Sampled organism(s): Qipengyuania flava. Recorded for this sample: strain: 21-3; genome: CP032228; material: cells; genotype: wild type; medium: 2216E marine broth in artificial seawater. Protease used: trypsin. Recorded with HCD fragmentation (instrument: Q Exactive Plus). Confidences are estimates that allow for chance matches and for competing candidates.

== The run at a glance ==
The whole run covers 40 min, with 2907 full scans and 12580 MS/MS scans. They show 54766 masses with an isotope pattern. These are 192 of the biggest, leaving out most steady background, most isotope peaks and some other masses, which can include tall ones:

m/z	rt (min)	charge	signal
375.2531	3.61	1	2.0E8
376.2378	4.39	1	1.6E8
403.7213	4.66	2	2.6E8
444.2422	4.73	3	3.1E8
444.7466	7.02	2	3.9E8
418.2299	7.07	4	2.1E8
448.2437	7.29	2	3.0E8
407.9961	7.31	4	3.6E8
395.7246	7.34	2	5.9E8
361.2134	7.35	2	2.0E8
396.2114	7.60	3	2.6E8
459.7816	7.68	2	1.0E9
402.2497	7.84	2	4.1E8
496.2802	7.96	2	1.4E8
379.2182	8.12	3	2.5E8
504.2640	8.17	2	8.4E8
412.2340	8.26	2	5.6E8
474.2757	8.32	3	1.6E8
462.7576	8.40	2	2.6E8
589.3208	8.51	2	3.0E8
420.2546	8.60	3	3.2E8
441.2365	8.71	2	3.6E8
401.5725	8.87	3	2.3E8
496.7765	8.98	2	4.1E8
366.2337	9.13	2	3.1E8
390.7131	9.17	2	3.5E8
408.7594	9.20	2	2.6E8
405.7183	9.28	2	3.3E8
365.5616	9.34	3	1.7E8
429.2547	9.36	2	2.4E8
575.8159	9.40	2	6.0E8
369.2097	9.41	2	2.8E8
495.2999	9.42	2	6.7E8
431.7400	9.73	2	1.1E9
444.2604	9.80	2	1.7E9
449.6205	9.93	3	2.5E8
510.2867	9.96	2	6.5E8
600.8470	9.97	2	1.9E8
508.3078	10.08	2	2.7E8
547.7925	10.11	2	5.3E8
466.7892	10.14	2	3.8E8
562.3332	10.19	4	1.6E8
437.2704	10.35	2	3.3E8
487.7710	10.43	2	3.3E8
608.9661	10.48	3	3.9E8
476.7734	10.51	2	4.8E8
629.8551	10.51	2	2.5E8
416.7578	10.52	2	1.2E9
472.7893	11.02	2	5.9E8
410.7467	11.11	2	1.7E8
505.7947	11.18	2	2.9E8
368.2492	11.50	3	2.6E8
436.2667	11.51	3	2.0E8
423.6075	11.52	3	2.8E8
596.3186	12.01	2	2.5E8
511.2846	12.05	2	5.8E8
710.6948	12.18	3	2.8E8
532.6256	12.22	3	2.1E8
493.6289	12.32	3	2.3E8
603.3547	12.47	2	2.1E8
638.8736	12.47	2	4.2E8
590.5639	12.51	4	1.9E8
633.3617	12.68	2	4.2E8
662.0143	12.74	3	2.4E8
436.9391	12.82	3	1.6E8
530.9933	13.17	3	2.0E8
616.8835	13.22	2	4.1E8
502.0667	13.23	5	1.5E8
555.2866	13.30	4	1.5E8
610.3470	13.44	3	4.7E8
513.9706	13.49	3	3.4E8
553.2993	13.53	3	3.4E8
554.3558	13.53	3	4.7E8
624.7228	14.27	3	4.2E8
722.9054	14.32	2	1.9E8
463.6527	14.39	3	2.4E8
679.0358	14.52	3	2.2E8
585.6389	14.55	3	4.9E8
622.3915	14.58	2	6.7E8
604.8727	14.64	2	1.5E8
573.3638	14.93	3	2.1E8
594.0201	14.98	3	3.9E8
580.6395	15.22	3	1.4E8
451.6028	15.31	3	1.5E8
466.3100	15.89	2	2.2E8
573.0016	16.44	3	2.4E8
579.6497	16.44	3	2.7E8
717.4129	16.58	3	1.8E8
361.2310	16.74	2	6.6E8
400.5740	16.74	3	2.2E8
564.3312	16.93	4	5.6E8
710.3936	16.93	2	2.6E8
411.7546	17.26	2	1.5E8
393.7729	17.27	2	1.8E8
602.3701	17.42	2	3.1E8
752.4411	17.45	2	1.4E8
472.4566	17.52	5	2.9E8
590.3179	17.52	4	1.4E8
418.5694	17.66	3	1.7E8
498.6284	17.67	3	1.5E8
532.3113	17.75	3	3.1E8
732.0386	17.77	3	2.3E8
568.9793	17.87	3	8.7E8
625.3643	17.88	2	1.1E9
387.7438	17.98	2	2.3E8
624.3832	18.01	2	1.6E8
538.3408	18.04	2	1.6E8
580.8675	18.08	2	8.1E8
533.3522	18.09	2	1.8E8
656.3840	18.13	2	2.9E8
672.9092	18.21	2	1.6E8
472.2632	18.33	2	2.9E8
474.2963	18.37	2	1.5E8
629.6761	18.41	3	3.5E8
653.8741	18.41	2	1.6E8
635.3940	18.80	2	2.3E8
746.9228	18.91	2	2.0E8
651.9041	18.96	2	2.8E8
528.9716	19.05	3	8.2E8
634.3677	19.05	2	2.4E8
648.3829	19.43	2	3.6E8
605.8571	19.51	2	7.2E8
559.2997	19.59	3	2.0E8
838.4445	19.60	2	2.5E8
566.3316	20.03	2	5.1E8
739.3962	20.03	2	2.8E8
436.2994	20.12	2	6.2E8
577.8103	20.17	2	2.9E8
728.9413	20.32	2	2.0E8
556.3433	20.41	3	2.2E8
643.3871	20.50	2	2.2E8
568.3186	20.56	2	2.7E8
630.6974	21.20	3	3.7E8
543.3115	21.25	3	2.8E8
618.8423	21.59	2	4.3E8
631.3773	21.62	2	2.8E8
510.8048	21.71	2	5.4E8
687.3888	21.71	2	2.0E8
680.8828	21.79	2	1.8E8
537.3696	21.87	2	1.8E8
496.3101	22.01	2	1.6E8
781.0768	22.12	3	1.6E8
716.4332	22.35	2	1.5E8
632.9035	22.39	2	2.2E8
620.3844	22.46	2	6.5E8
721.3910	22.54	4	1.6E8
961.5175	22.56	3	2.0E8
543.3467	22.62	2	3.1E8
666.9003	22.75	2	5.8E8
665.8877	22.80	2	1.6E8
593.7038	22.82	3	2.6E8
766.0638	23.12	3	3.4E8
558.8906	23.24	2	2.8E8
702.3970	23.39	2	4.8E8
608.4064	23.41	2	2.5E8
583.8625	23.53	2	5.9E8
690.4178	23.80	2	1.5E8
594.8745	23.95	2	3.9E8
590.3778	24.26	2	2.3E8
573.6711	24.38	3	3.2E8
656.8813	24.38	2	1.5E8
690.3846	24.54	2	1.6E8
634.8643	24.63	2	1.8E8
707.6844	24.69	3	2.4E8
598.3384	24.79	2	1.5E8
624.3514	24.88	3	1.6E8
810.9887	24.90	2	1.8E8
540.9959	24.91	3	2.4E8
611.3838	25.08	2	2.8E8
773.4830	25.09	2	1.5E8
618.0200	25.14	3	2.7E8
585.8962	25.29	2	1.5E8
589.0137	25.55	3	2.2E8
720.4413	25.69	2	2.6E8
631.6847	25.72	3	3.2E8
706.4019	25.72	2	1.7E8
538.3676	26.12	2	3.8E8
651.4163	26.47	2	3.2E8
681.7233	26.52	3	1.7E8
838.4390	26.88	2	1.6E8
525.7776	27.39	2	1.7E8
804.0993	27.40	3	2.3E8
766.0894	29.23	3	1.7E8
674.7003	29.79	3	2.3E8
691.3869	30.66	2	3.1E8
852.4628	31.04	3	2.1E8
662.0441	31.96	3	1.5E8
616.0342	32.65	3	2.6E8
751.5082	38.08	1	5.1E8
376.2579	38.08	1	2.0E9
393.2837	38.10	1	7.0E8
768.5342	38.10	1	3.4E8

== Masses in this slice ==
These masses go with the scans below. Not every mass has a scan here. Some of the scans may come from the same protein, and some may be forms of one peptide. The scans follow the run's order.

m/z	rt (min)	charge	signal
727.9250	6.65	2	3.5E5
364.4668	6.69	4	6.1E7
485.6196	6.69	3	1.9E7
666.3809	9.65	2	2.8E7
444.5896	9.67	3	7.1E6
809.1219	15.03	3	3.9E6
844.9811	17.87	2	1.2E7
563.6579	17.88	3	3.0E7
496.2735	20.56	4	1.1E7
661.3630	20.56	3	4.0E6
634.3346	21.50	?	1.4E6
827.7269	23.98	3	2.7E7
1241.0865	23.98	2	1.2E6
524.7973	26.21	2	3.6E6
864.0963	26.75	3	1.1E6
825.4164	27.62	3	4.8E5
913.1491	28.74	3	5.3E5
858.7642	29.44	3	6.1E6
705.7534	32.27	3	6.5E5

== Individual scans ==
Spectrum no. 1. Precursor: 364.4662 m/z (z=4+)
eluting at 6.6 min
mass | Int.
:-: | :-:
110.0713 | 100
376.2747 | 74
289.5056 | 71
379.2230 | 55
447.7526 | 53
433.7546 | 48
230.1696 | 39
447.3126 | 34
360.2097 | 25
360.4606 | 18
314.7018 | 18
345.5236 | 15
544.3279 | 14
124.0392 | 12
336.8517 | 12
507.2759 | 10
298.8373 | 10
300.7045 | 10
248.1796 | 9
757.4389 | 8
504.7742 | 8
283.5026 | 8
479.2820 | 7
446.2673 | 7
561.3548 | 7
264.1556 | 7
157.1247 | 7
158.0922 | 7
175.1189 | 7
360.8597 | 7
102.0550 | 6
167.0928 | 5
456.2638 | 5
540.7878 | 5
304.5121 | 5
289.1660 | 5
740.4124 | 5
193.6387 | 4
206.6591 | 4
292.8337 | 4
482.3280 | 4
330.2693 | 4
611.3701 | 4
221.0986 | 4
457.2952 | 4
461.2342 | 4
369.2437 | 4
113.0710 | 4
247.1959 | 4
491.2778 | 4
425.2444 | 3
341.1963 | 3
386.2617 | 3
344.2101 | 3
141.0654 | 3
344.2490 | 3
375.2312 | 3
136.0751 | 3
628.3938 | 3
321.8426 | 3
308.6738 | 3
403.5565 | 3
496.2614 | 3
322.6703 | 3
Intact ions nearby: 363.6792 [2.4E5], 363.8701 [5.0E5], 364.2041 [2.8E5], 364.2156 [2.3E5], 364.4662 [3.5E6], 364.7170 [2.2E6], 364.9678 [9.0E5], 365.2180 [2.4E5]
Assigned peaks: 376.2747 -> y_1, 447.3126 -> y_2, 561.3548 -> y_3, 193.6387 -> b_1 2+, 628.3938 -> b_3, 314.7018 -> b_3 2+, 757.4389 -> b_4, 379.2230 -> b_4 2+, 447.7526 -> b_5 2+, 298.8373 -> b_5 3+, 504.7742 -> b_6 2+, 336.8517 -> b_6 3+, 544.3279 -> y_3-NH3, 341.1963 -> y_4-NH3 2+, 482.3280 -> b_2-NH3, 611.3701 -> b_3-NH3, 740.4124 -> b_4-NH3, 496.2614 -> b_6-NH3 2+, 360.2097 -> p-NH3 4+, 102.0550 -> Imm-E, 110.0713 -> Imm-H, 230.1696 -> intact tag, 360.4606 -> p-NH3 4+ isotope
Proposed peptide: [TMT6plex]-RIEEHNAK[TMT6plex]
Certainty: 99%
Also possible: n/a
Protein: NADH-quinone oxidoreductase subunit F (nuoF, A0A5P6NCR8, Qipengyuania flava)

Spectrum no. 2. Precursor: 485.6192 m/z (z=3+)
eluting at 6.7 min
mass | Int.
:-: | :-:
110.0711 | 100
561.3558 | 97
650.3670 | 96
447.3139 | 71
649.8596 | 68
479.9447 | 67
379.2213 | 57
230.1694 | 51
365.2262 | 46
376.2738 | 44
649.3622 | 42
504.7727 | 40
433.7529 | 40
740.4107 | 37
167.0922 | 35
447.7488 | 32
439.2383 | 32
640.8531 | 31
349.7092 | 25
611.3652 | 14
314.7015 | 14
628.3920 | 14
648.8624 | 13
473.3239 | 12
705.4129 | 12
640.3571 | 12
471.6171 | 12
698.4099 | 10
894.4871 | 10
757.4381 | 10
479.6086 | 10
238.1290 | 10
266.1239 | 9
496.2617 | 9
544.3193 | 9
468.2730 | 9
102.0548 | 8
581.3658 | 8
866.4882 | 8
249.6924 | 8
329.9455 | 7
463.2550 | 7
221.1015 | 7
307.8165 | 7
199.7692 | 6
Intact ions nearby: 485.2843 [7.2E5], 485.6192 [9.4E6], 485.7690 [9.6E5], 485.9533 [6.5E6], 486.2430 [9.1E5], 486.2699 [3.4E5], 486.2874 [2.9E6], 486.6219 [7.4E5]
Same neutral mass as scan 1, in a different charge state and at about the same time. Recurring here: that scan's b_3 2+, b_4, b_4 2+, b_5 2+, b_6 2+, y_1, y_2 and y_3.
Assigned peaks: 376.2738 -> y_1, 447.3139 -> y_2, 561.3558 -> y_3, 698.4099 -> y_4, 349.7092 -> y_4 2+, 628.3920 -> b_3, 314.7015 -> b_3 2+, 757.4381 -> b_4, 379.2213 -> b_4 2+, 894.4871 -> b_5, 447.7488 -> b_5 2+, 504.7727 -> b_6 2+, 544.3193 -> y_3-NH3, 611.3652 -> b_3-NH3, 740.4107 -> b_4-NH3, 439.2383 -> b_5-NH3 2+, 496.2617 -> b_6-NH3 2+, 479.6086 -> p-H2O 3+, 479.9447 -> p-NH3 3+, 102.0548 -> Imm-E, 110.0711 -> Imm-H, 230.1694 -> intact tag
Proposed peptide: [TMT6plex]-RIEEHNAK[TMT6plex]
Certainty: 99%
Also possible: n/a
Protein: NADH-quinone oxidoreductase subunit F (nuoF, A0A5P6NCR8, Qipengyuania flava)

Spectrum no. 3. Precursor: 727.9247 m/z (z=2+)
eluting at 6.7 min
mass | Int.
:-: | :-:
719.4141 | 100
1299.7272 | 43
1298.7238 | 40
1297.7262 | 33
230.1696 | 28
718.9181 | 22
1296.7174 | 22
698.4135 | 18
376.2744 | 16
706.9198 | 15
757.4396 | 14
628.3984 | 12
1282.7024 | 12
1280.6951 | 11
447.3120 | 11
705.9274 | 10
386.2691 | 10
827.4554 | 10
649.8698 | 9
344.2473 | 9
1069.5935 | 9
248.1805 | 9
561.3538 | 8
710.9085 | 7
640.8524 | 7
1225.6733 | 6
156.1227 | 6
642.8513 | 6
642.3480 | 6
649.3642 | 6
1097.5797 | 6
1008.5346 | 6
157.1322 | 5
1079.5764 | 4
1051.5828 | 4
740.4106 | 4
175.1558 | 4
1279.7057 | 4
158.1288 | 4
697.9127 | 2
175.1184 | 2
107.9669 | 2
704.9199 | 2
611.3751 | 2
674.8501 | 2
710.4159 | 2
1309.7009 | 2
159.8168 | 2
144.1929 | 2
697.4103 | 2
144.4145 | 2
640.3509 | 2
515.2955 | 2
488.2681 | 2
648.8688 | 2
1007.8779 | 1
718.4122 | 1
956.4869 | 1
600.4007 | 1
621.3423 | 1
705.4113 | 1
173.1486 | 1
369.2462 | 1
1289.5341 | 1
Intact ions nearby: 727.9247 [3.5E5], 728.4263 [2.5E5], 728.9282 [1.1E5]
The same neutral mass as scan 1, in a different charge state and at about the same time. Recurring here: that scan's b_3, b_4, y_1, y_2 and y_3.
Assigned peaks: 376.2744 -> y_1, 447.3120 -> y_2, 561.3538 -> y_3, 698.4135 -> y_4, 827.4554 -> y_5, 386.2691 -> b_1, 628.3984 -> b_3, 757.4396 -> b_4, 1008.5346 -> b_6, 1079.5764 -> b_7, 611.3751 -> b_3-NH3, 740.4106 -> b_4-NH3, 600.4007 -> a_3, 1051.5828 -> a_7, 718.9181 -> p-H2O 2+, 719.4141 -> p-NH3 2+, 230.1696 -> intact tag
Proposed peptide: [TMT6plex]-RIEEHNAK[TMT6plex]
Certainty: 99%
Also possible: n/a
Protein: NADH-quinone oxidoreductase subunit F (nuoF, A0A5P6NCR8, Qipengyuania flava)

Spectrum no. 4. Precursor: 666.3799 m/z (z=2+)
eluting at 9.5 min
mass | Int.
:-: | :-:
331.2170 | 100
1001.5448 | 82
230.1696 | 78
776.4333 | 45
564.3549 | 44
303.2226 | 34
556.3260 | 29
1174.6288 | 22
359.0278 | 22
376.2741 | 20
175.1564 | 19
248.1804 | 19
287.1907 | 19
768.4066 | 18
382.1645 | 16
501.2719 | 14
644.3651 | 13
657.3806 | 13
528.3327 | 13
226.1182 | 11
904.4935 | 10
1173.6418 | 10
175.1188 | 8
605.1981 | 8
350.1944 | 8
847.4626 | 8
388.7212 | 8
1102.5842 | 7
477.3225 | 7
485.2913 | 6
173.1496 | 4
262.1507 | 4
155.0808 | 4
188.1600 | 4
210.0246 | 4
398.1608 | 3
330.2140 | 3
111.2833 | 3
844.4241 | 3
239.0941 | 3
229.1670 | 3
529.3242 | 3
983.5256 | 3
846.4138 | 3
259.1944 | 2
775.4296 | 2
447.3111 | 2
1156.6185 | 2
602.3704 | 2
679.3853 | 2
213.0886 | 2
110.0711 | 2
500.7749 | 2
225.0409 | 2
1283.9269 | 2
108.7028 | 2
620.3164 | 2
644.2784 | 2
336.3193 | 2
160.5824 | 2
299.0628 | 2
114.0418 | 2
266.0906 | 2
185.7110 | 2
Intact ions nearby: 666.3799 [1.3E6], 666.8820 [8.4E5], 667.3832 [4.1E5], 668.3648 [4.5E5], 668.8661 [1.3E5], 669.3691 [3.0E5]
Assigned peaks: 376.2741 -> y_1, 477.3225 -> y_2, 564.3549 -> y_3, 679.3853 -> y_4, 776.4333 -> y_5, 388.7212 -> y_5 2+, 847.4626 -> y_6, 904.4935 -> y_7, 1001.5448 -> y_8, 501.2719 -> y_8 2+, 331.2170 -> b_1, 485.2913 -> b_3, 556.3260 -> b_4, 768.4066 -> b_6, 983.5256 -> y_8-H2O, 303.2226 -> a_1, 528.3327 -> a_4, 657.3806 -> p-H2O 2+, 155.0808 -> int PG, 213.0886 -> int PD, 226.1182 -> int PGA, 230.1696 -> intact tag
Proposed peptide: [TMT6plex]-TPGAPDSTK[TMT6plex]
Certainty: 99%
Also possible: n/a
Protein: 3-methylmercaptopropionyl-CoA dehydrogenase (D0Y83_10570, A0A5P6NC73, Qipengyuania flava)

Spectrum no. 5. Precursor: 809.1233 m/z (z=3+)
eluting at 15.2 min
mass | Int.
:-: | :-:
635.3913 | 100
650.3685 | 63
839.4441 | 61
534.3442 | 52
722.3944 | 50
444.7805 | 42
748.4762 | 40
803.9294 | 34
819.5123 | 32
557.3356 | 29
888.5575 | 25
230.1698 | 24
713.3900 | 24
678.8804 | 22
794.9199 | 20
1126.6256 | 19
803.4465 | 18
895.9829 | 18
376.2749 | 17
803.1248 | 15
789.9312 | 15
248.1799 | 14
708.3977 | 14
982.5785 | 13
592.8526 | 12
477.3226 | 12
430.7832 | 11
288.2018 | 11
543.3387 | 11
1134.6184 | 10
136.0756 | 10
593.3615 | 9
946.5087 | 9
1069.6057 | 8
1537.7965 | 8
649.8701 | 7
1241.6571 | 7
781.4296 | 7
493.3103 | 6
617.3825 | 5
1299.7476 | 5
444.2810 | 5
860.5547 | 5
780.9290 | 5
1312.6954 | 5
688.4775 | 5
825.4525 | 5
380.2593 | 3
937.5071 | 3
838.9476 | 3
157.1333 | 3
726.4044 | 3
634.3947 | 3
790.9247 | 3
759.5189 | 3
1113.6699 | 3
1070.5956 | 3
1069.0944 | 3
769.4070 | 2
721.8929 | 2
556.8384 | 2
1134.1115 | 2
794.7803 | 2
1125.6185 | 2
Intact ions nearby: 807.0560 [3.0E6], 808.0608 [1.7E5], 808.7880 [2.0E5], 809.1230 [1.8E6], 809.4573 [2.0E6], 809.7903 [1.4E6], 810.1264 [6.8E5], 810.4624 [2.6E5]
Assigned peaks: 376.2749 -> y_1, 477.3226 -> y_2, 534.3442 -> y_3, 635.3913 -> y_4, 748.4762 -> y_5, 819.5123 -> y_6, 982.5785 -> y_7, 1069.6057 -> y_8, 1126.6256 -> y_9, 1241.6571 -> y_10, 1312.6954 -> y_11, 1537.7965 -> y_13, 769.4070 -> y_13 2+, 688.4775 -> b_2, 759.5189 -> b_3, 380.2593 -> b_3 2+, 888.5575 -> b_4, 444.7805 -> b_4 2+, 493.3103 -> b_5 2+, 1113.6699 -> b_6, 557.3356 -> b_6 2+, 592.8526 -> b_7 2+, 650.3685 -> b_8 2+, 678.8804 -> b_9 2+, 722.3944 -> b_10 2+, 803.9294 -> b_11 2+, 839.4441 -> b_12 2+, 895.9829 -> b_13 2+, 946.5087 -> b_14 2+, 617.3825 -> y_4-H2O, 713.3900 -> b_10-H2O 2+, 794.9199 -> b_11-H2O 2+, 937.5071 -> b_14-H2O 2+, 860.5547 -> a_4, 803.1248 -> p-H2O 3+, 803.4465 -> p-NH3 3+, 136.0756 -> Imm-Y, 230.1698 -> intact tag
Proposed peptide: [TMT6plex]-TK[TMT6plex]AEPQADGSYAITGTK[TMT6plex]
Certainty: 98%
Also possible: n/a
Protein: 3-methylmercaptopropionyl-CoA dehydrogenase (D0Y83_10570, A0A5P6NC73, Qipengyuania flava)

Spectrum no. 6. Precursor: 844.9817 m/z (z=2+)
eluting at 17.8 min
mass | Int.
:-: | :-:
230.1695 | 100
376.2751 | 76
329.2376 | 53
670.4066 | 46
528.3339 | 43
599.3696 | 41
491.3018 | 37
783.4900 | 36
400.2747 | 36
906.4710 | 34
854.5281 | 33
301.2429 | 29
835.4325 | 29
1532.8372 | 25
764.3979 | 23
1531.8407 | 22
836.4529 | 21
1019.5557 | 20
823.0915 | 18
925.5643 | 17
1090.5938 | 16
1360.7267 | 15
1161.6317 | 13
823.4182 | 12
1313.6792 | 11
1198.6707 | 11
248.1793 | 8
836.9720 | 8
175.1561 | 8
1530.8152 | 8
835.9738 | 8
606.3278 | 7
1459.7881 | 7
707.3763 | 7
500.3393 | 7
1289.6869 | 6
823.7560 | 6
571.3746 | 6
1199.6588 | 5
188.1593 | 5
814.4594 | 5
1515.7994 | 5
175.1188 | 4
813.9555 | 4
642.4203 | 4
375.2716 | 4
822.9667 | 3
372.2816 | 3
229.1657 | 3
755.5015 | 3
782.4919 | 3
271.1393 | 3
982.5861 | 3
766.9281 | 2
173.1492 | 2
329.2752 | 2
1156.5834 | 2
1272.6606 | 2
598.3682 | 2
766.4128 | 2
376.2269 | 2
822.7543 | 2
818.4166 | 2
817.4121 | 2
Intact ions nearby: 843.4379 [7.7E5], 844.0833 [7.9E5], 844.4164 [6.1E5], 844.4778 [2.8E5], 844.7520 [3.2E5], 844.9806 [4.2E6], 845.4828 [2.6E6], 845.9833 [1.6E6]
Assigned peaks: 376.2751 -> y_1, 491.3018 -> y_2, 606.3278 -> y_3, 707.3763 -> y_4, 764.3979 -> y_5, 835.4325 -> y_6, 906.4710 -> y_7, 1019.5557 -> y_8, 1090.5938 -> y_9, 1161.6317 -> y_10, 1289.6869 -> y_11, 1360.7267 -> y_12, 329.2376 -> b_1, 400.2747 -> b_2, 528.3339 -> b_3, 599.3696 -> b_4, 670.4066 -> b_5, 783.4900 -> b_6, 854.5281 -> b_7, 925.5643 -> b_8, 982.5861 -> b_9, 1198.6707 -> b_11, 1313.6792 -> b_12, 1272.6606 -> y_11-NH3, 301.2429 -> a_1, 372.2816 -> a_2, 500.3393 -> a_3, 571.3746 -> a_4, 755.5015 -> a_6, 835.9738 -> p-H2O 2+, 271.1393 -> int AQA, 230.1695 -> intact tag
Proposed peptide: [TMT6plex]-VAQAALAAGTDDK[TMT6plex]
Certainty: 99%
Also possible: n/a
Protein: 3-methylmercaptopropionyl-CoA dehydrogenase (D0Y83_10570, A0A5P6NC73, Qipengyuania flava)

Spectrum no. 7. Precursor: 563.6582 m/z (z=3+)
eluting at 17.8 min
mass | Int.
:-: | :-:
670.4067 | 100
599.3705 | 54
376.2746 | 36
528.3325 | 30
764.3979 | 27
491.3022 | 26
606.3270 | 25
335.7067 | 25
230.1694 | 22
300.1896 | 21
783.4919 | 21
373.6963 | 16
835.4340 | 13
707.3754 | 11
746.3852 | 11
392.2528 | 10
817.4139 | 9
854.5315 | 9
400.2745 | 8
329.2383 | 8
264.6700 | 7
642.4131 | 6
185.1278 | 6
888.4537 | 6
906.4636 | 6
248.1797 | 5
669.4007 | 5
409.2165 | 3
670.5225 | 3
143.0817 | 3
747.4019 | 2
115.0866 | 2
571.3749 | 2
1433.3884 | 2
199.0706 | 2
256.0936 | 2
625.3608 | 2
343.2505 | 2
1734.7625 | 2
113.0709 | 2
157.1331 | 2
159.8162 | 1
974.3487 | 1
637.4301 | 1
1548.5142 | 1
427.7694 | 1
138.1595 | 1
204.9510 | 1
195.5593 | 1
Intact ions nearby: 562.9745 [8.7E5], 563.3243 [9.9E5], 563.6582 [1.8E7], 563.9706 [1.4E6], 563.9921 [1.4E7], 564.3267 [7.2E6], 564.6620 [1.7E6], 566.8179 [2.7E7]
The same neutral mass as scan 6, at another charge and at about the same time. Shared peaks include scan 6's b_7, y_1, y_2, y_3, y_4, y_5, y_6 and y_7.
Assigned peaks: 376.2746 -> y_1, 491.3022 -> y_2, 606.3270 -> y_3, 707.3754 -> y_4, 764.3979 -> y_5, 835.4340 -> y_6, 906.4636 -> y_7, 329.2383 -> b_1, 400.2745 -> b_2, 528.3325 -> b_3, 599.3705 -> b_4, 670.4067 -> b_5, 783.4919 -> b_6, 854.5315 -> b_7, 746.3852 -> y_5-H2O, 373.6963 -> y_5-H2O 2+, 409.2165 -> y_6-H2O 2+, 888.4537 -> y_7-H2O, 571.3749 -> a_4, 642.4131 -> a_5, 115.0866 -> int AA-CO, 143.0817 -> int AA, 157.1331 -> int AL-CO, 185.1278 -> int AL, 230.1694 -> intact tag
Proposed peptide: [TMT6plex]-VAQAALAAGTDDK[TMT6plex]
Certainty: 99%
Also possible: n/a
Protein: 3-methylmercaptopropionyl-CoA dehydrogenase (D0Y83_10570, A0A5P6NC73, Qipengyuania flava)

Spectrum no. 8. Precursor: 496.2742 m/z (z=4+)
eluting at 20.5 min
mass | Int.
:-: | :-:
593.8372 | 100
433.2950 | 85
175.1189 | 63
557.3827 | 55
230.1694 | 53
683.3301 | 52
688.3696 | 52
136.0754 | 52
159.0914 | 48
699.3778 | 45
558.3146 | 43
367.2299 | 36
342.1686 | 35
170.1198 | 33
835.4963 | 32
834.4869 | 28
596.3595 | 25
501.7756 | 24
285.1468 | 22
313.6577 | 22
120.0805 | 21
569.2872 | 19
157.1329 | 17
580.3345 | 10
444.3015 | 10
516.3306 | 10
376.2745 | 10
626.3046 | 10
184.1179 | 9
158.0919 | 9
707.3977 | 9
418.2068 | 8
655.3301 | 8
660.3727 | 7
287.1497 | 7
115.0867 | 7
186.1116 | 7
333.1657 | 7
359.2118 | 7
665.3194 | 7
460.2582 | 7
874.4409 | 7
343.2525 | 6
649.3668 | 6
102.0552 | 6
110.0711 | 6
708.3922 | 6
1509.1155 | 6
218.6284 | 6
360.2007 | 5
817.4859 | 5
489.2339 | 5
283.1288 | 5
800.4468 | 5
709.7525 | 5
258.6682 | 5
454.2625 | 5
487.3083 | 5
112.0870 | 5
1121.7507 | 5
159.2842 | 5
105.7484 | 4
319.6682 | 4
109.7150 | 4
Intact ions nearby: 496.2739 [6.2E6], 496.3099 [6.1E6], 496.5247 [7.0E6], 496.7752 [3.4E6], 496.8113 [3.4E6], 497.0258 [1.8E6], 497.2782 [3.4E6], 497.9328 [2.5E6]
Assigned peaks: 175.1189 -> y_1, 360.2007 -> y_3, 699.3778 -> y_6, 501.7756 -> y_8 2+, 558.3146 -> y_9 2+, 593.8372 -> y_10 2+, 707.3977 -> y_13 2+, 367.2299 -> b_1, 184.1179 -> b_1 2+, 454.2625 -> b_2, 569.2872 -> b_3, 285.1468 -> b_3 2+, 626.3046 -> b_4, 313.6577 -> b_4 2+, 683.3301 -> b_5, 342.1686 -> b_5 2+, 158.0919 -> y_1-NH3, 218.6284 -> b_2-H2O 2+, 665.3194 -> b_5-H2O, 333.1657 -> b_5-H2O 2+, 102.0552 -> Imm-E, 110.0711 -> Imm-H, 112.0870 -> Imm-R-NH3, 120.0805 -> Imm-F, 230.1694 -> intact tag
Proposed peptide: [TMT6plex]-HSDGGIALFRPLENAR
Certainty: 99%
Also possible: n/a
Protein: Branched-chain-amino-acid aminotransferase (D0Y83_08555, A0A5P6NDP3, Qipengyuania flava)

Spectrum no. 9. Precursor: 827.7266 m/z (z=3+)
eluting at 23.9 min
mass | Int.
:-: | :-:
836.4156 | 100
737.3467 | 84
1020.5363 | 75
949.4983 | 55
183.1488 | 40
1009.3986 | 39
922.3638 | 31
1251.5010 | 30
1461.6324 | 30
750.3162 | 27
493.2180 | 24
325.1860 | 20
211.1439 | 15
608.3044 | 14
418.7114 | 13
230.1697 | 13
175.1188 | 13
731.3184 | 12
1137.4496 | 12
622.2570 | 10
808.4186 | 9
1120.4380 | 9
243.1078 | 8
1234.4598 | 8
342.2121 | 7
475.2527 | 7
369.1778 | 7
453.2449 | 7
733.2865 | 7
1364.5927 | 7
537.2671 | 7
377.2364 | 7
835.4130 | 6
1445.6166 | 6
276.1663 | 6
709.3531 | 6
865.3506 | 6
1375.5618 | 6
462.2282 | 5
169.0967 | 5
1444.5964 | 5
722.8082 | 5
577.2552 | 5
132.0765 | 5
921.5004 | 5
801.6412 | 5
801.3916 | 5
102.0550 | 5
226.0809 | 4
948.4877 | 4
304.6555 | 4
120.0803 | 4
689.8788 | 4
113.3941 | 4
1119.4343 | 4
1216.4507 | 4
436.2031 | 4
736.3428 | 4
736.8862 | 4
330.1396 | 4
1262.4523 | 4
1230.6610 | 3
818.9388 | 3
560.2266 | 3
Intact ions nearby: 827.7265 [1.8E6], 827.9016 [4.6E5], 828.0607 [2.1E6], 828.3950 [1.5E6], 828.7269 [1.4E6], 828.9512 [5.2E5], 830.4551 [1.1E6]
Assigned peaks: 175.1188 -> y_1, 276.1663 -> y_2, 493.2180 -> y_4, 622.2570 -> y_5, 750.3162 -> y_6, 865.3506 -> y_7, 922.3638 -> y_8, 1009.3986 -> y_9, 1137.4496 -> y_10, 1251.5010 -> y_11, 1364.5927 -> y_12, 1461.6324 -> y_13, 731.3184 -> y_13 2+, 377.2364 -> b_1, 537.2671 -> b_2, 608.3044 -> b_3, 737.3467 -> b_4, 836.4156 -> b_5, 949.4983 -> b_6, 1020.5363 -> b_7, 1230.6610 -> b_9, 733.2865 -> y_6-NH3, 1119.4343 -> y_10-H2O, 1120.4380 -> y_10-NH3, 560.2266 -> y_10-H2O 2+, 1234.4598 -> y_11-NH3, 1444.5964 -> y_13-NH3, 722.8082 -> y_13-NH3 2+, 709.3531 -> a_4, 808.4186 -> a_5, 921.5004 -> a_6, 169.0967 -> int AP, 183.1488 -> int PI-CO, 211.1439 -> int PI, 243.1078 -> int NQ, 325.1860 -> int PIN, 330.1396 -> int NQS, 453.2449 -> int PINQ, 102.0550 -> Imm-E, 120.0803 -> Imm-F, 230.1697 -> intact tag
Proposed peptide: [TMT6plex]-FC[Carbamidomethyl]AEVLAPINQSGDQEGC[Carbamidomethyl]TR
Certainty: 99%
Also possible: n/a
Protein: 3-methylmercaptopropionyl-CoA dehydrogenase (D0Y83_10570, A0A5P6NC73, Qipengyuania flava)

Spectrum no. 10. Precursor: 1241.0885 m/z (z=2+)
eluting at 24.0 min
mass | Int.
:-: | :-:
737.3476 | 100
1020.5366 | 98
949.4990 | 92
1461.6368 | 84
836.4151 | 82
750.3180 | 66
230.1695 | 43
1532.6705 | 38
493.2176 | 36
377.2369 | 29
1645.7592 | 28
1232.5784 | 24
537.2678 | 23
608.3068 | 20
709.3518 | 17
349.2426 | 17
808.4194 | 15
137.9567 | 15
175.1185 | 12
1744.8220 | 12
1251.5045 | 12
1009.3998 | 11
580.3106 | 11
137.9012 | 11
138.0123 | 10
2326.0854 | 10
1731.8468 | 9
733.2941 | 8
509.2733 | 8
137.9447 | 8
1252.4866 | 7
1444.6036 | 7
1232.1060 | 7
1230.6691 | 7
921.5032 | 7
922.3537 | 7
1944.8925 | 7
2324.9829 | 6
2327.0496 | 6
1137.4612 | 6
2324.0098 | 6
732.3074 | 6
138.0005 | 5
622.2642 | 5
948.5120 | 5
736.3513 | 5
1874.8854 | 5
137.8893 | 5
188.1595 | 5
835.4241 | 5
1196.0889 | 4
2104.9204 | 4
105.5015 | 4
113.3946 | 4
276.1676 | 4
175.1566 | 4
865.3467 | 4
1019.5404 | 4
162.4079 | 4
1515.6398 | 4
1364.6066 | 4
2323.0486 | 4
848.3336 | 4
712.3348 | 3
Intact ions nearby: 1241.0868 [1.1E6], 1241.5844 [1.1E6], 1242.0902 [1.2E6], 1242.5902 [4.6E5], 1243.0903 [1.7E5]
Same neutral mass as scan 9, in a different charge state and at about the same time. Recurring here: scan 9's y_5, y_6, y_7, y_8, y_9, y_10, y_11 and y_13.
Assigned peaks: 175.1185 -> y_1, 276.1676 -> y_2, 493.2176 -> y_4, 622.2642 -> y_5, 750.3180 -> y_6, 865.3467 -> y_7, 922.3537 -> y_8, 1009.3998 -> y_9, 1137.4612 -> y_10, 1251.5045 -> y_11, 1461.6368 -> y_13, 1532.6705 -> y_14, 1645.7592 -> y_15, 1744.8220 -> y_16, 1944.8925 -> y_18, 2104.9204 -> y_19, 377.2369 -> b_1, 537.2678 -> b_2, 608.3068 -> b_3, 737.3476 -> b_4, 836.4151 -> b_5, 949.4990 -> b_6, 1020.5366 -> b_7, 1230.6691 -> b_9, 1731.8468 -> b_14, 732.3074 -> y_6-H2O, 733.2941 -> y_6-NH3, 1444.6036 -> y_13-NH3, 1515.6398 -> y_14-NH3, 349.2426 -> a_1, 509.2733 -> a_2, 580.3106 -> a_3, 709.3518 -> a_4, 808.4194 -> a_5, 921.5032 -> a_6, 1232.5784 -> p-NH3 2+, 230.1695 -> intact tag
Proposed peptide: [TMT6plex]-FC[Carbamidomethyl]AEVLAPINQSGDQEGC[Carbamidomethyl]TR
Certainty: 99%
Also possible: n/a
Protein: 3-methylmercaptopropionyl-CoA dehydrogenase (D0Y83_10570, A0A5P6NC73, Qipengyuania flava)

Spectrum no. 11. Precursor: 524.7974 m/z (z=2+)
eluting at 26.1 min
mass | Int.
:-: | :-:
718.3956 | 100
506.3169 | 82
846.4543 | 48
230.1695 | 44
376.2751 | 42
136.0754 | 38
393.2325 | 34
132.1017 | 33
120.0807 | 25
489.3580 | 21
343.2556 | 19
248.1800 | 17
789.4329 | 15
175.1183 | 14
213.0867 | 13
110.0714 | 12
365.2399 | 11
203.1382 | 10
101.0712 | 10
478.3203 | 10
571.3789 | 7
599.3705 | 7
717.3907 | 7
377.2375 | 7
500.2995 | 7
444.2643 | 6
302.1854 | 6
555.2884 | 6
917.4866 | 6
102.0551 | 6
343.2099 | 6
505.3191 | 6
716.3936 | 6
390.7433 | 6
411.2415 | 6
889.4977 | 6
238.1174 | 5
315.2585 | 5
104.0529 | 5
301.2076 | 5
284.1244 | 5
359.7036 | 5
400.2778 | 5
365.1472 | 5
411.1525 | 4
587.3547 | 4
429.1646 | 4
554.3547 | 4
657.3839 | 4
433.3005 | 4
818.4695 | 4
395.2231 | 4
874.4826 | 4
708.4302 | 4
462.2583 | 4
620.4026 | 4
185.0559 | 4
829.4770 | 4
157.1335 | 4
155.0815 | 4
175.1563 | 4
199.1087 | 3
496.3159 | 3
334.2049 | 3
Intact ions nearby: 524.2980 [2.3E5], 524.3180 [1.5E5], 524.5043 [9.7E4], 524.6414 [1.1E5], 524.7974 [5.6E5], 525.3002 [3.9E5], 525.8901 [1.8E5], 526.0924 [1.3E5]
Assigned peaks: 132.1017 -> y_1, 203.1382 -> y_2, 393.2325 -> b_1, 506.3169 -> b_2, 718.3956 -> b_4, 789.4329 -> b_5, 846.4543 -> b_6, 917.4866 -> b_7, 365.2399 -> a_1, 478.3203 -> a_2, 889.4977 -> a_7, 213.0867 -> int PD, 284.1244 -> int PDA, 136.0754 -> Imm-Y, 230.1695 -> intact tag
Proposed peptide: [TMT6plex]-YLPDAGAL
Certainty: 99%
Also possible: n/a
Protein: 3-methylmercaptopropionyl-CoA dehydrogenase (D0Y83_10570, A0A5P6NC73, Qipengyuania flava)

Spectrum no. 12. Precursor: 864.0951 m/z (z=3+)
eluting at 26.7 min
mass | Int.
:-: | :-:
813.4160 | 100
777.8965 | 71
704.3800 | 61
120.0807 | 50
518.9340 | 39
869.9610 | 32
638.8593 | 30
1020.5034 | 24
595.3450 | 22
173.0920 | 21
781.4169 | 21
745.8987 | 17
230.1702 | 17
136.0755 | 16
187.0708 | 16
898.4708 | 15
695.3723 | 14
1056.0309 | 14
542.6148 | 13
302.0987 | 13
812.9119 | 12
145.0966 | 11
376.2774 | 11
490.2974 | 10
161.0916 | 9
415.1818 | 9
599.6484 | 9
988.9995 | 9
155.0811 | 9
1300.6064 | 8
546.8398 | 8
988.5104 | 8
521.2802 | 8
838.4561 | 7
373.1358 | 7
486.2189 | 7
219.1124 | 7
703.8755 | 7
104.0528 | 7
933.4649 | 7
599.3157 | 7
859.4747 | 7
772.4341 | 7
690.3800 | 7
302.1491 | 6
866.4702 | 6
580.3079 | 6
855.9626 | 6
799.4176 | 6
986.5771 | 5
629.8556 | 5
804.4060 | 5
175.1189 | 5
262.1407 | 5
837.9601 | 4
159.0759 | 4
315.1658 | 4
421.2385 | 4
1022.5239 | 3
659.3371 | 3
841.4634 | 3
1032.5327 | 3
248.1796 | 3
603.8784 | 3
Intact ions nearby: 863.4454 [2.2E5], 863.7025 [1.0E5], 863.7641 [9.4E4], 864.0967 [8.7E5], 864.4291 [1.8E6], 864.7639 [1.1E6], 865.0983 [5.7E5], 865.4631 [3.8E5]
Assigned peaks: 161.0916 -> y_2, 262.1407 -> y_3, 595.3450 -> b_7 2+, 638.8593 -> b_8 2+, 704.3800 -> b_9 2+, 777.8965 -> b_10 2+, 813.4160 -> b_11 2+, 869.9610 -> b_12 2+, 898.4708 -> b_13 2+, 1020.5034 -> b_15 2+, 1056.0309 -> b_16 2+, 315.1658 -> y_4-H2O, 629.8556 -> b_8-H2O 2+, 695.3723 -> b_9-H2O 2+, 804.4060 -> b_11-H2O 2+, 145.0966 -> int AT-CO, 155.0811 -> int AT-H2O, 159.0759 -> int TG, 173.0920 -> int AT, 187.0708 -> int GE, 219.1124 -> int AF, 302.0987 -> int GED, 373.1358 -> int GEDA, 415.1818 -> int LGED, 104.0528 -> Imm-M, 120.0807 -> Imm-F, 230.1702 -> intact tag
Proposed peptide: [TMT6plex]-K[TMT6plex]LETGSDSMM[Oxidation]ALGEDAFATAA
Certainty: 95%
Also possible: [TMT6plex]-K[TMT6plex]LETGSDSM[Oxidation]MALGEDAFATAA (confidence 5%)
The doubt is over which residue is modified.
Protein: 3-methylmercaptopropionyl-CoA dehydrogenase (D0Y83_10570, A0A5P6NC73, Qipengyuania flava)

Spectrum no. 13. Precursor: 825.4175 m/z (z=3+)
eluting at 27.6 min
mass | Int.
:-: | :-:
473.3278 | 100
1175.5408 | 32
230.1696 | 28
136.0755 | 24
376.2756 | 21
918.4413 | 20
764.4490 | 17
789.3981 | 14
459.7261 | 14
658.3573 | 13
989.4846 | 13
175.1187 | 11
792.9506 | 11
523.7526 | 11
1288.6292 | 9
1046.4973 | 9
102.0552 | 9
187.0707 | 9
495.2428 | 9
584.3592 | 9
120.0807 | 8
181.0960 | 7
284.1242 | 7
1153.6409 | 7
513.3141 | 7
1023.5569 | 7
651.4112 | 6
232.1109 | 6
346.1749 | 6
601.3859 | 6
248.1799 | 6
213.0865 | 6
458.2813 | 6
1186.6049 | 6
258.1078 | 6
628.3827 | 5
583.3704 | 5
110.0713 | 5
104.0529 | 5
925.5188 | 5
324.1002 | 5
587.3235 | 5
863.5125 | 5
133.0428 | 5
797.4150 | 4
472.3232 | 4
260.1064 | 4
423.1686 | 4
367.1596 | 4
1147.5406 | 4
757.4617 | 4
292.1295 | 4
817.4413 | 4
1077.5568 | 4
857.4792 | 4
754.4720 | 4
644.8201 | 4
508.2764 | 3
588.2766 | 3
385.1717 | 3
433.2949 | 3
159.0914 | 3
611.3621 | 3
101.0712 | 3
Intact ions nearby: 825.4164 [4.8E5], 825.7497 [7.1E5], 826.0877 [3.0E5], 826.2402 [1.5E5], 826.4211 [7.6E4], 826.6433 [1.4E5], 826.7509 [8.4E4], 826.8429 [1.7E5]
Assigned peaks: 376.2756 -> y_1, 473.3278 -> y_2, 601.3859 -> y_3, 764.4490 -> y_4, 863.5125 -> y_5, 1023.5569 -> y_6, 1186.6049 -> y_7, 458.2813 -> b_2, 587.3235 -> b_3, 658.3573 -> b_4, 789.3981 -> b_5, 918.4413 -> b_6, 989.4846 -> b_7, 1046.4973 -> b_8, 1175.5408 -> b_9, 1288.6292 -> b_10, 584.3592 -> y_3-NH3, 1147.5406 -> a_9, 187.0707 -> int GE, 232.1109 -> int C[Carbamidomethyl]V-CO, 258.1078 -> int EAG, 260.1064 -> int C[Carbamidomethyl]V, 292.1295 -> int YQ, 324.1002 -> int YC[Carbamidomethyl], 423.1686 -> int YC[Carbamidomethyl]V, 101.0712 -> Imm-Q, 102.0552 -> Imm-E, 104.0529 -> Imm-M, 133.0428 -> Imm-C(cam), 136.0755 -> Imm-Y, 230.1696 -> intact tag
Proposed peptide: [TMT6plex]-IDEAMEAGEIYC[Carbamidomethyl]VYQPK[TMT6plex]
Certainty: 99%
Also possible: n/a
Protein: EAL domain-containing protein (D0Y83_06405, A0A5P6NAD6, Qipengyuania flava)

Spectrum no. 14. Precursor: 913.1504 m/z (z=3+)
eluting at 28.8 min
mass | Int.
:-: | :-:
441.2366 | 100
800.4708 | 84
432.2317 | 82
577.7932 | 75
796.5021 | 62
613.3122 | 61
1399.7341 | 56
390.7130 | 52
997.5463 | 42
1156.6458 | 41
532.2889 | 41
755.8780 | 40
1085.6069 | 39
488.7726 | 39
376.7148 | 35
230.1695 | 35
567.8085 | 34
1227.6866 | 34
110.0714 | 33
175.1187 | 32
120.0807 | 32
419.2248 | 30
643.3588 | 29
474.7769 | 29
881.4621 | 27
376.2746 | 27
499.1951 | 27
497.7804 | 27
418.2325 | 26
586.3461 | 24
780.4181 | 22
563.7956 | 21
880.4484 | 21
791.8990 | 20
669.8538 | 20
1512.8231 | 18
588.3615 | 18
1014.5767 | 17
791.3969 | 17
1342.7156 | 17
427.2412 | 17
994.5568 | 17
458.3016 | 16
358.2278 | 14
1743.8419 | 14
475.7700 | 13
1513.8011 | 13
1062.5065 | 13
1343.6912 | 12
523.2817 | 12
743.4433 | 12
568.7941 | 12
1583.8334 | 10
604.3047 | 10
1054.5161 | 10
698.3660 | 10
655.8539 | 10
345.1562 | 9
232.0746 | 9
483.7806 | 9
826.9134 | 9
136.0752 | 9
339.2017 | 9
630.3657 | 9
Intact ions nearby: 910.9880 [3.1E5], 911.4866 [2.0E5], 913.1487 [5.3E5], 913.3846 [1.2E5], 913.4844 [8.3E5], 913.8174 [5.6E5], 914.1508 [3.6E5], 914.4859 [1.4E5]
Assigned peaks: 175.1187 -> y_1, 458.3016 -> y_4, 796.5021 -> y_7, 1014.5767 -> y_8, 1085.6069 -> y_9, 1156.6458 -> y_10, 1227.6866 -> y_11, 1342.7156 -> y_12, 1399.7341 -> y_13, 1512.8231 -> y_14, 1583.8334 -> y_15, 358.2278 -> b_1, 643.3588 -> b_4, 780.4181 -> b_5, 390.7130 -> b_5 2+, 881.4621 -> b_6, 441.2366 -> b_6 2+, 994.5568 -> b_7, 497.7804 -> b_7 2+, 577.7932 -> b_8 2+, 613.3122 -> b_9 2+, 669.8538 -> b_10 2+, 698.3660 -> b_11 2+, 755.8780 -> b_12 2+, 791.3969 -> b_13 2+, 826.9134 -> b_14 2+, 997.5463 -> y_8-NH3, 432.2317 -> b_6-H2O 2+, 488.7726 -> b_7-H2O 2+, 568.7941 -> b_8-H2O 2+, 604.3047 -> b_9-H2O 2+, 232.0746 -> int C[Carbamidomethyl]A, 339.2017 -> int PIQ, 345.1562 -> int IC[Carbamidomethyl]A, 110.0714 -> Imm-H, 230.1695 -> intact tag, 791.8990 -> b_13 2+ isotope
Proposed peptide: [TMT6plex]-QVEGHTIC[Carbamidomethyl]ALGDAAAW[Dioxidation]PIQGLIR
Certainty: 90%
Also possible: n/a
Protein: NADH-quinone oxidoreductase subunit F (nuoF, A0A5P6NCR8, Qipengyuania flava)

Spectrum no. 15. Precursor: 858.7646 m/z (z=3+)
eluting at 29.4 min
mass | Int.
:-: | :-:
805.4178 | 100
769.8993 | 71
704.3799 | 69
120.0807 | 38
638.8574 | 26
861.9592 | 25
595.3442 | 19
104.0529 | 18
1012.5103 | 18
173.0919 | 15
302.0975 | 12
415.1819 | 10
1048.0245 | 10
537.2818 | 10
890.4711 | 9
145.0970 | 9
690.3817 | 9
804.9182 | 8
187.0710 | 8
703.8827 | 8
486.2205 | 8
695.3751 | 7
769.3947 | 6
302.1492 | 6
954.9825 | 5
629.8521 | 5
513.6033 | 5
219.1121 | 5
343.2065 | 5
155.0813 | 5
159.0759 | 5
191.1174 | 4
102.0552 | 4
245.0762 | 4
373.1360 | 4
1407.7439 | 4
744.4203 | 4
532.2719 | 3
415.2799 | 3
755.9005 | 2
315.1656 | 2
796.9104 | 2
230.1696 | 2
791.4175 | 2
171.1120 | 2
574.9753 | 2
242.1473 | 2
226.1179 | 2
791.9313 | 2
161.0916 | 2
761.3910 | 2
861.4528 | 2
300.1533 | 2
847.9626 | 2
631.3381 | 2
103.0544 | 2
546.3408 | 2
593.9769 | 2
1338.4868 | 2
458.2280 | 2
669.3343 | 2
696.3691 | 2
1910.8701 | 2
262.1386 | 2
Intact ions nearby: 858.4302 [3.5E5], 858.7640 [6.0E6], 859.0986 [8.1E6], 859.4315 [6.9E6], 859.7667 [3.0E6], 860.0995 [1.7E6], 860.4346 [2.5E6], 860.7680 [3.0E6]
Against scan 12, the neutral mass is about 15.99 Da lighter. Recurring here: scan 12's b_7 2+, b_8 2+, b_9 2+, y_2 and y_3. Moved by the same mass, divided by the ion's charge: that scan's b_10 2+ to 769.8993, b_11 2+ to 805.4178, b_12 2+ to 861.9592, b_13 2+ to 890.4711, b_15 2+ to 1012.5103.
Assigned peaks: 161.0916 -> y_2, 262.1386 -> y_3, 415.2799 -> b_3 2+, 595.3442 -> b_7 2+, 638.8574 -> b_8 2+, 1407.7439 -> b_9, 704.3799 -> b_9 2+, 769.8993 -> b_10 2+, 805.4178 -> b_11 2+, 861.9592 -> b_12 2+, 890.4711 -> b_13 2+, 954.9825 -> b_14 2+, 1012.5103 -> b_15 2+, 1048.0245 -> b_16 2+, 315.1656 -> y_4-H2O, 629.8521 -> b_8-H2O 2+, 695.3751 -> b_9-H2O 2+, 761.3910 -> b_10-NH3 2+, 796.9104 -> b_11-NH3 2+, 145.0970 -> int AT-CO, 155.0813 -> int AT-H2O, 159.0759 -> int TG, 171.1120 -> int LG, 173.0919 -> int AT, 187.0710 -> int GE, 191.1174 -> int AF-CO, 219.1121 -> int AF, 242.1473 -> int ALG, 245.0762 -> int ED, 300.1533 -> int LGE, 302.0975 -> int GED, 373.1360 -> int GEDA, 415.1819 -> int LGED, 102.0552 -> Imm-E, 104.0529 -> Imm-M, 120.0807 -> Imm-F, 230.1696 -> intact tag
Proposed peptide: [TMT6plex]-K[TMT6plex]LETGSDSMMALGEDAFATAA
Certainty: 99%
Also possible: n/a
Protein: 3-methylmercaptopropionyl-CoA dehydrogenase (D0Y83_10570, A0A5P6NC73, Qipengyuania flava)

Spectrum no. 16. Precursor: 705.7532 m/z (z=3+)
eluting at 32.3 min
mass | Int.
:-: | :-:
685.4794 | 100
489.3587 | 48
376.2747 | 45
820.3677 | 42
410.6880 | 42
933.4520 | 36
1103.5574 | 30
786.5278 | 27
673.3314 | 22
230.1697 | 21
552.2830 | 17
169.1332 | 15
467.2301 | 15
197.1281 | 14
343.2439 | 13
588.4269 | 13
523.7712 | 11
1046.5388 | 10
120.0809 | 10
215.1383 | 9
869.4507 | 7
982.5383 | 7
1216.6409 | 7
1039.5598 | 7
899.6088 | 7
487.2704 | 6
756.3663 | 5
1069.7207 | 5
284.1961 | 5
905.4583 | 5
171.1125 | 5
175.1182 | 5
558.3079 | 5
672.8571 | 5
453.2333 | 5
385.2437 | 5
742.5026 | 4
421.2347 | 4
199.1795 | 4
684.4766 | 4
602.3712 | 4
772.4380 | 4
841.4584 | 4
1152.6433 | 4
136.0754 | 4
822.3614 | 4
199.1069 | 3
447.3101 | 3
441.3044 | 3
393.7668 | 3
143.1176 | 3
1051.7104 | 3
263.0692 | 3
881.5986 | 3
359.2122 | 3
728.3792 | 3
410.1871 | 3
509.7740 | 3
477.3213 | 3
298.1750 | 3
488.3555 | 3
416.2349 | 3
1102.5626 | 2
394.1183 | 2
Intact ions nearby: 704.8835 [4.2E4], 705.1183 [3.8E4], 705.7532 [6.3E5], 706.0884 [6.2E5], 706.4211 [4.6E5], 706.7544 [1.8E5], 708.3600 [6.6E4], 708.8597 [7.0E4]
Assigned peaks: 376.2747 -> y_1, 489.3587 -> y_2, 588.4269 -> y_3, 685.4794 -> y_4, 343.2439 -> y_4 2+, 786.5278 -> y_5, 393.7668 -> y_5 2+, 899.6088 -> y_6, 1069.7207 -> y_8, 359.2122 -> b_1, 487.2704 -> b_2, 558.3079 -> b_3, 673.3314 -> b_4, 820.3677 -> b_5, 933.4520 -> b_6, 1046.5388 -> b_7, 1103.5574 -> b_8, 1216.6409 -> b_9, 881.5986 -> y_6-H2O, 441.3044 -> y_6-H2O 2+, 1051.7104 -> y_8-H2O, 756.3663 -> b_5-CH4SO, 869.4507 -> b_6-CH4SO, 982.5383 -> b_7-CH4SO, 1039.5598 -> b_8-CH4SO, 1152.6433 -> b_9-CH4SO, 905.4583 -> a_6, 143.1176 -> int IG-CO, 169.1332 -> int PV-CO, 171.1125 -> int IG, 197.1281 -> int PV, 199.1069 -> int TP, 215.1383 -> int LT, 263.0692 -> int DM[Oxidation], 284.1961 -> int LIG, 298.1750 -> int TPV, 385.2437 -> int GLLT, 230.1697 -> intact tag
Proposed peptide: [TMT6plex]-EQADM[Oxidation]LIGLLTPVIK[TMT6plex]
Certainty: 99%
Also possible: n/a
Protein: 3-methylmercaptopropionyl-CoA dehydrogenase (D0Y83_10570, A0A5P6NC73, Qipengyuania flava)

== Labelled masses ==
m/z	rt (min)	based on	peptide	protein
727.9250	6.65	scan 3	[TMT6plex]-RIEEHNAK[TMT6plex]	nuoF
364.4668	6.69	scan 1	[TMT6plex]-RIEEHNAK[TMT6plex]	nuoF
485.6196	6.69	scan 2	[TMT6plex]-RIEEHNAK[TMT6plex]	nuoF
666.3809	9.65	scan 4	[TMT6plex]-TPGAPDSTK[TMT6plex]	3-methylmercaptopropionyl-CoA dehydrogenase (A0A5P6NC73)
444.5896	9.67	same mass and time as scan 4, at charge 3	[TMT6plex]-TPGAPDSTK[TMT6plex]	3-methylmercaptopropionyl-CoA dehydrogenase (A0A5P6NC73)
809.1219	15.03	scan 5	[TMT6plex]-TK[TMT6plex]AEPQADGSYAITGTK[TMT6plex]	3-methylmercaptopropionyl-CoA dehydrogenase (A0A5P6NC73)
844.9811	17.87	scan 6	[TMT6plex]-VAQAALAAGTDDK[TMT6plex]	3-methylmercaptopropionyl-CoA dehydrogenase (A0A5P6NC73)
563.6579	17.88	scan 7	[TMT6plex]-VAQAALAAGTDDK[TMT6plex]	3-methylmercaptopropionyl-CoA dehydrogenase (A0A5P6NC73)
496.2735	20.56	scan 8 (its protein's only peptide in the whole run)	[TMT6plex]-HSDGGIALFRPLENAR	Branched-chain-amino-acid aminotransferase (A0A5P6NDP3) (rests on one peptide)
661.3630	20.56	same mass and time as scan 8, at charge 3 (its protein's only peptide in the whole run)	[TMT6plex]-HSDGGIALFRPLENAR	Branched-chain-amino-acid aminotransferase (A0A5P6NDP3) (rests on one peptide)
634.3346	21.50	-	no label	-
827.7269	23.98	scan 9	[TMT6plex]-FC[Carbamidomethyl]AEVLAPINQSGDQEGC[Carbamidomethyl]TR	3-methylmercaptopropionyl-CoA dehydrogenase (A0A5P6NC73)
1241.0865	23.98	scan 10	[TMT6plex]-FC[Carbamidomethyl]AEVLAPINQSGDQEGC[Carbamidomethyl]TR	3-methylmercaptopropionyl-CoA dehydrogenase (A0A5P6NC73)
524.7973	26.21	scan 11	[TMT6plex]-YLPDAGAL	3-methylmercaptopropionyl-CoA dehydrogenase (A0A5P6NC73)
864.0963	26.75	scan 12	[TMT6plex]-K[TMT6plex]LETGSDSMM[Oxidation]ALGEDAFATAA (site uncertain)	3-methylmercaptopropionyl-CoA dehydrogenase (A0A5P6NC73)
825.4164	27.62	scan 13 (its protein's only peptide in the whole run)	[TMT6plex]-IDEAMEAGEIYC[Carbamidomethyl]VYQPK[TMT6plex]	EAL domain-containing protein (A0A5P6NAD6) (rests on one peptide)
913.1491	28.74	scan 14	[TMT6plex]-QVEGHTIC[Carbamidomethyl]ALGDAAAW[Dioxidation]PIQGLIR	nuoF
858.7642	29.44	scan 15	[TMT6plex]-K[TMT6plex]LETGSDSMMALGEDAFATAA	3-methylmercaptopropionyl-CoA dehydrogenase (A0A5P6NC73)
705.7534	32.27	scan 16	[TMT6plex]-EQADM[Oxidation]LIGLLTPVIK[TMT6plex]	3-methylmercaptopropionyl-CoA dehydrogenase (A0A5P6NC73)

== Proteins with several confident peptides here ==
- Scans 1, 2, 3 and 14: 2 peptides of NADH-quinone oxidoreductase subunit F (nuoF, A0A5P6NCR8, Qipengyuania flava). These scans cover residues 386-408 and 417-424 of its 430 residues.
- Scans 4, 5, 6, 7, 9, 10, 11, 12, 15 and 16: 7 peptides of 3-methylmercaptopropionyl-CoA dehydrogenase (D0Y83_10570, A0A5P6NC73, Qipengyuania flava). These scans cover residues 48-67, 179-195, 217-225, 384-398, 542-554, 571-578 and 581-601 of its 601 residues.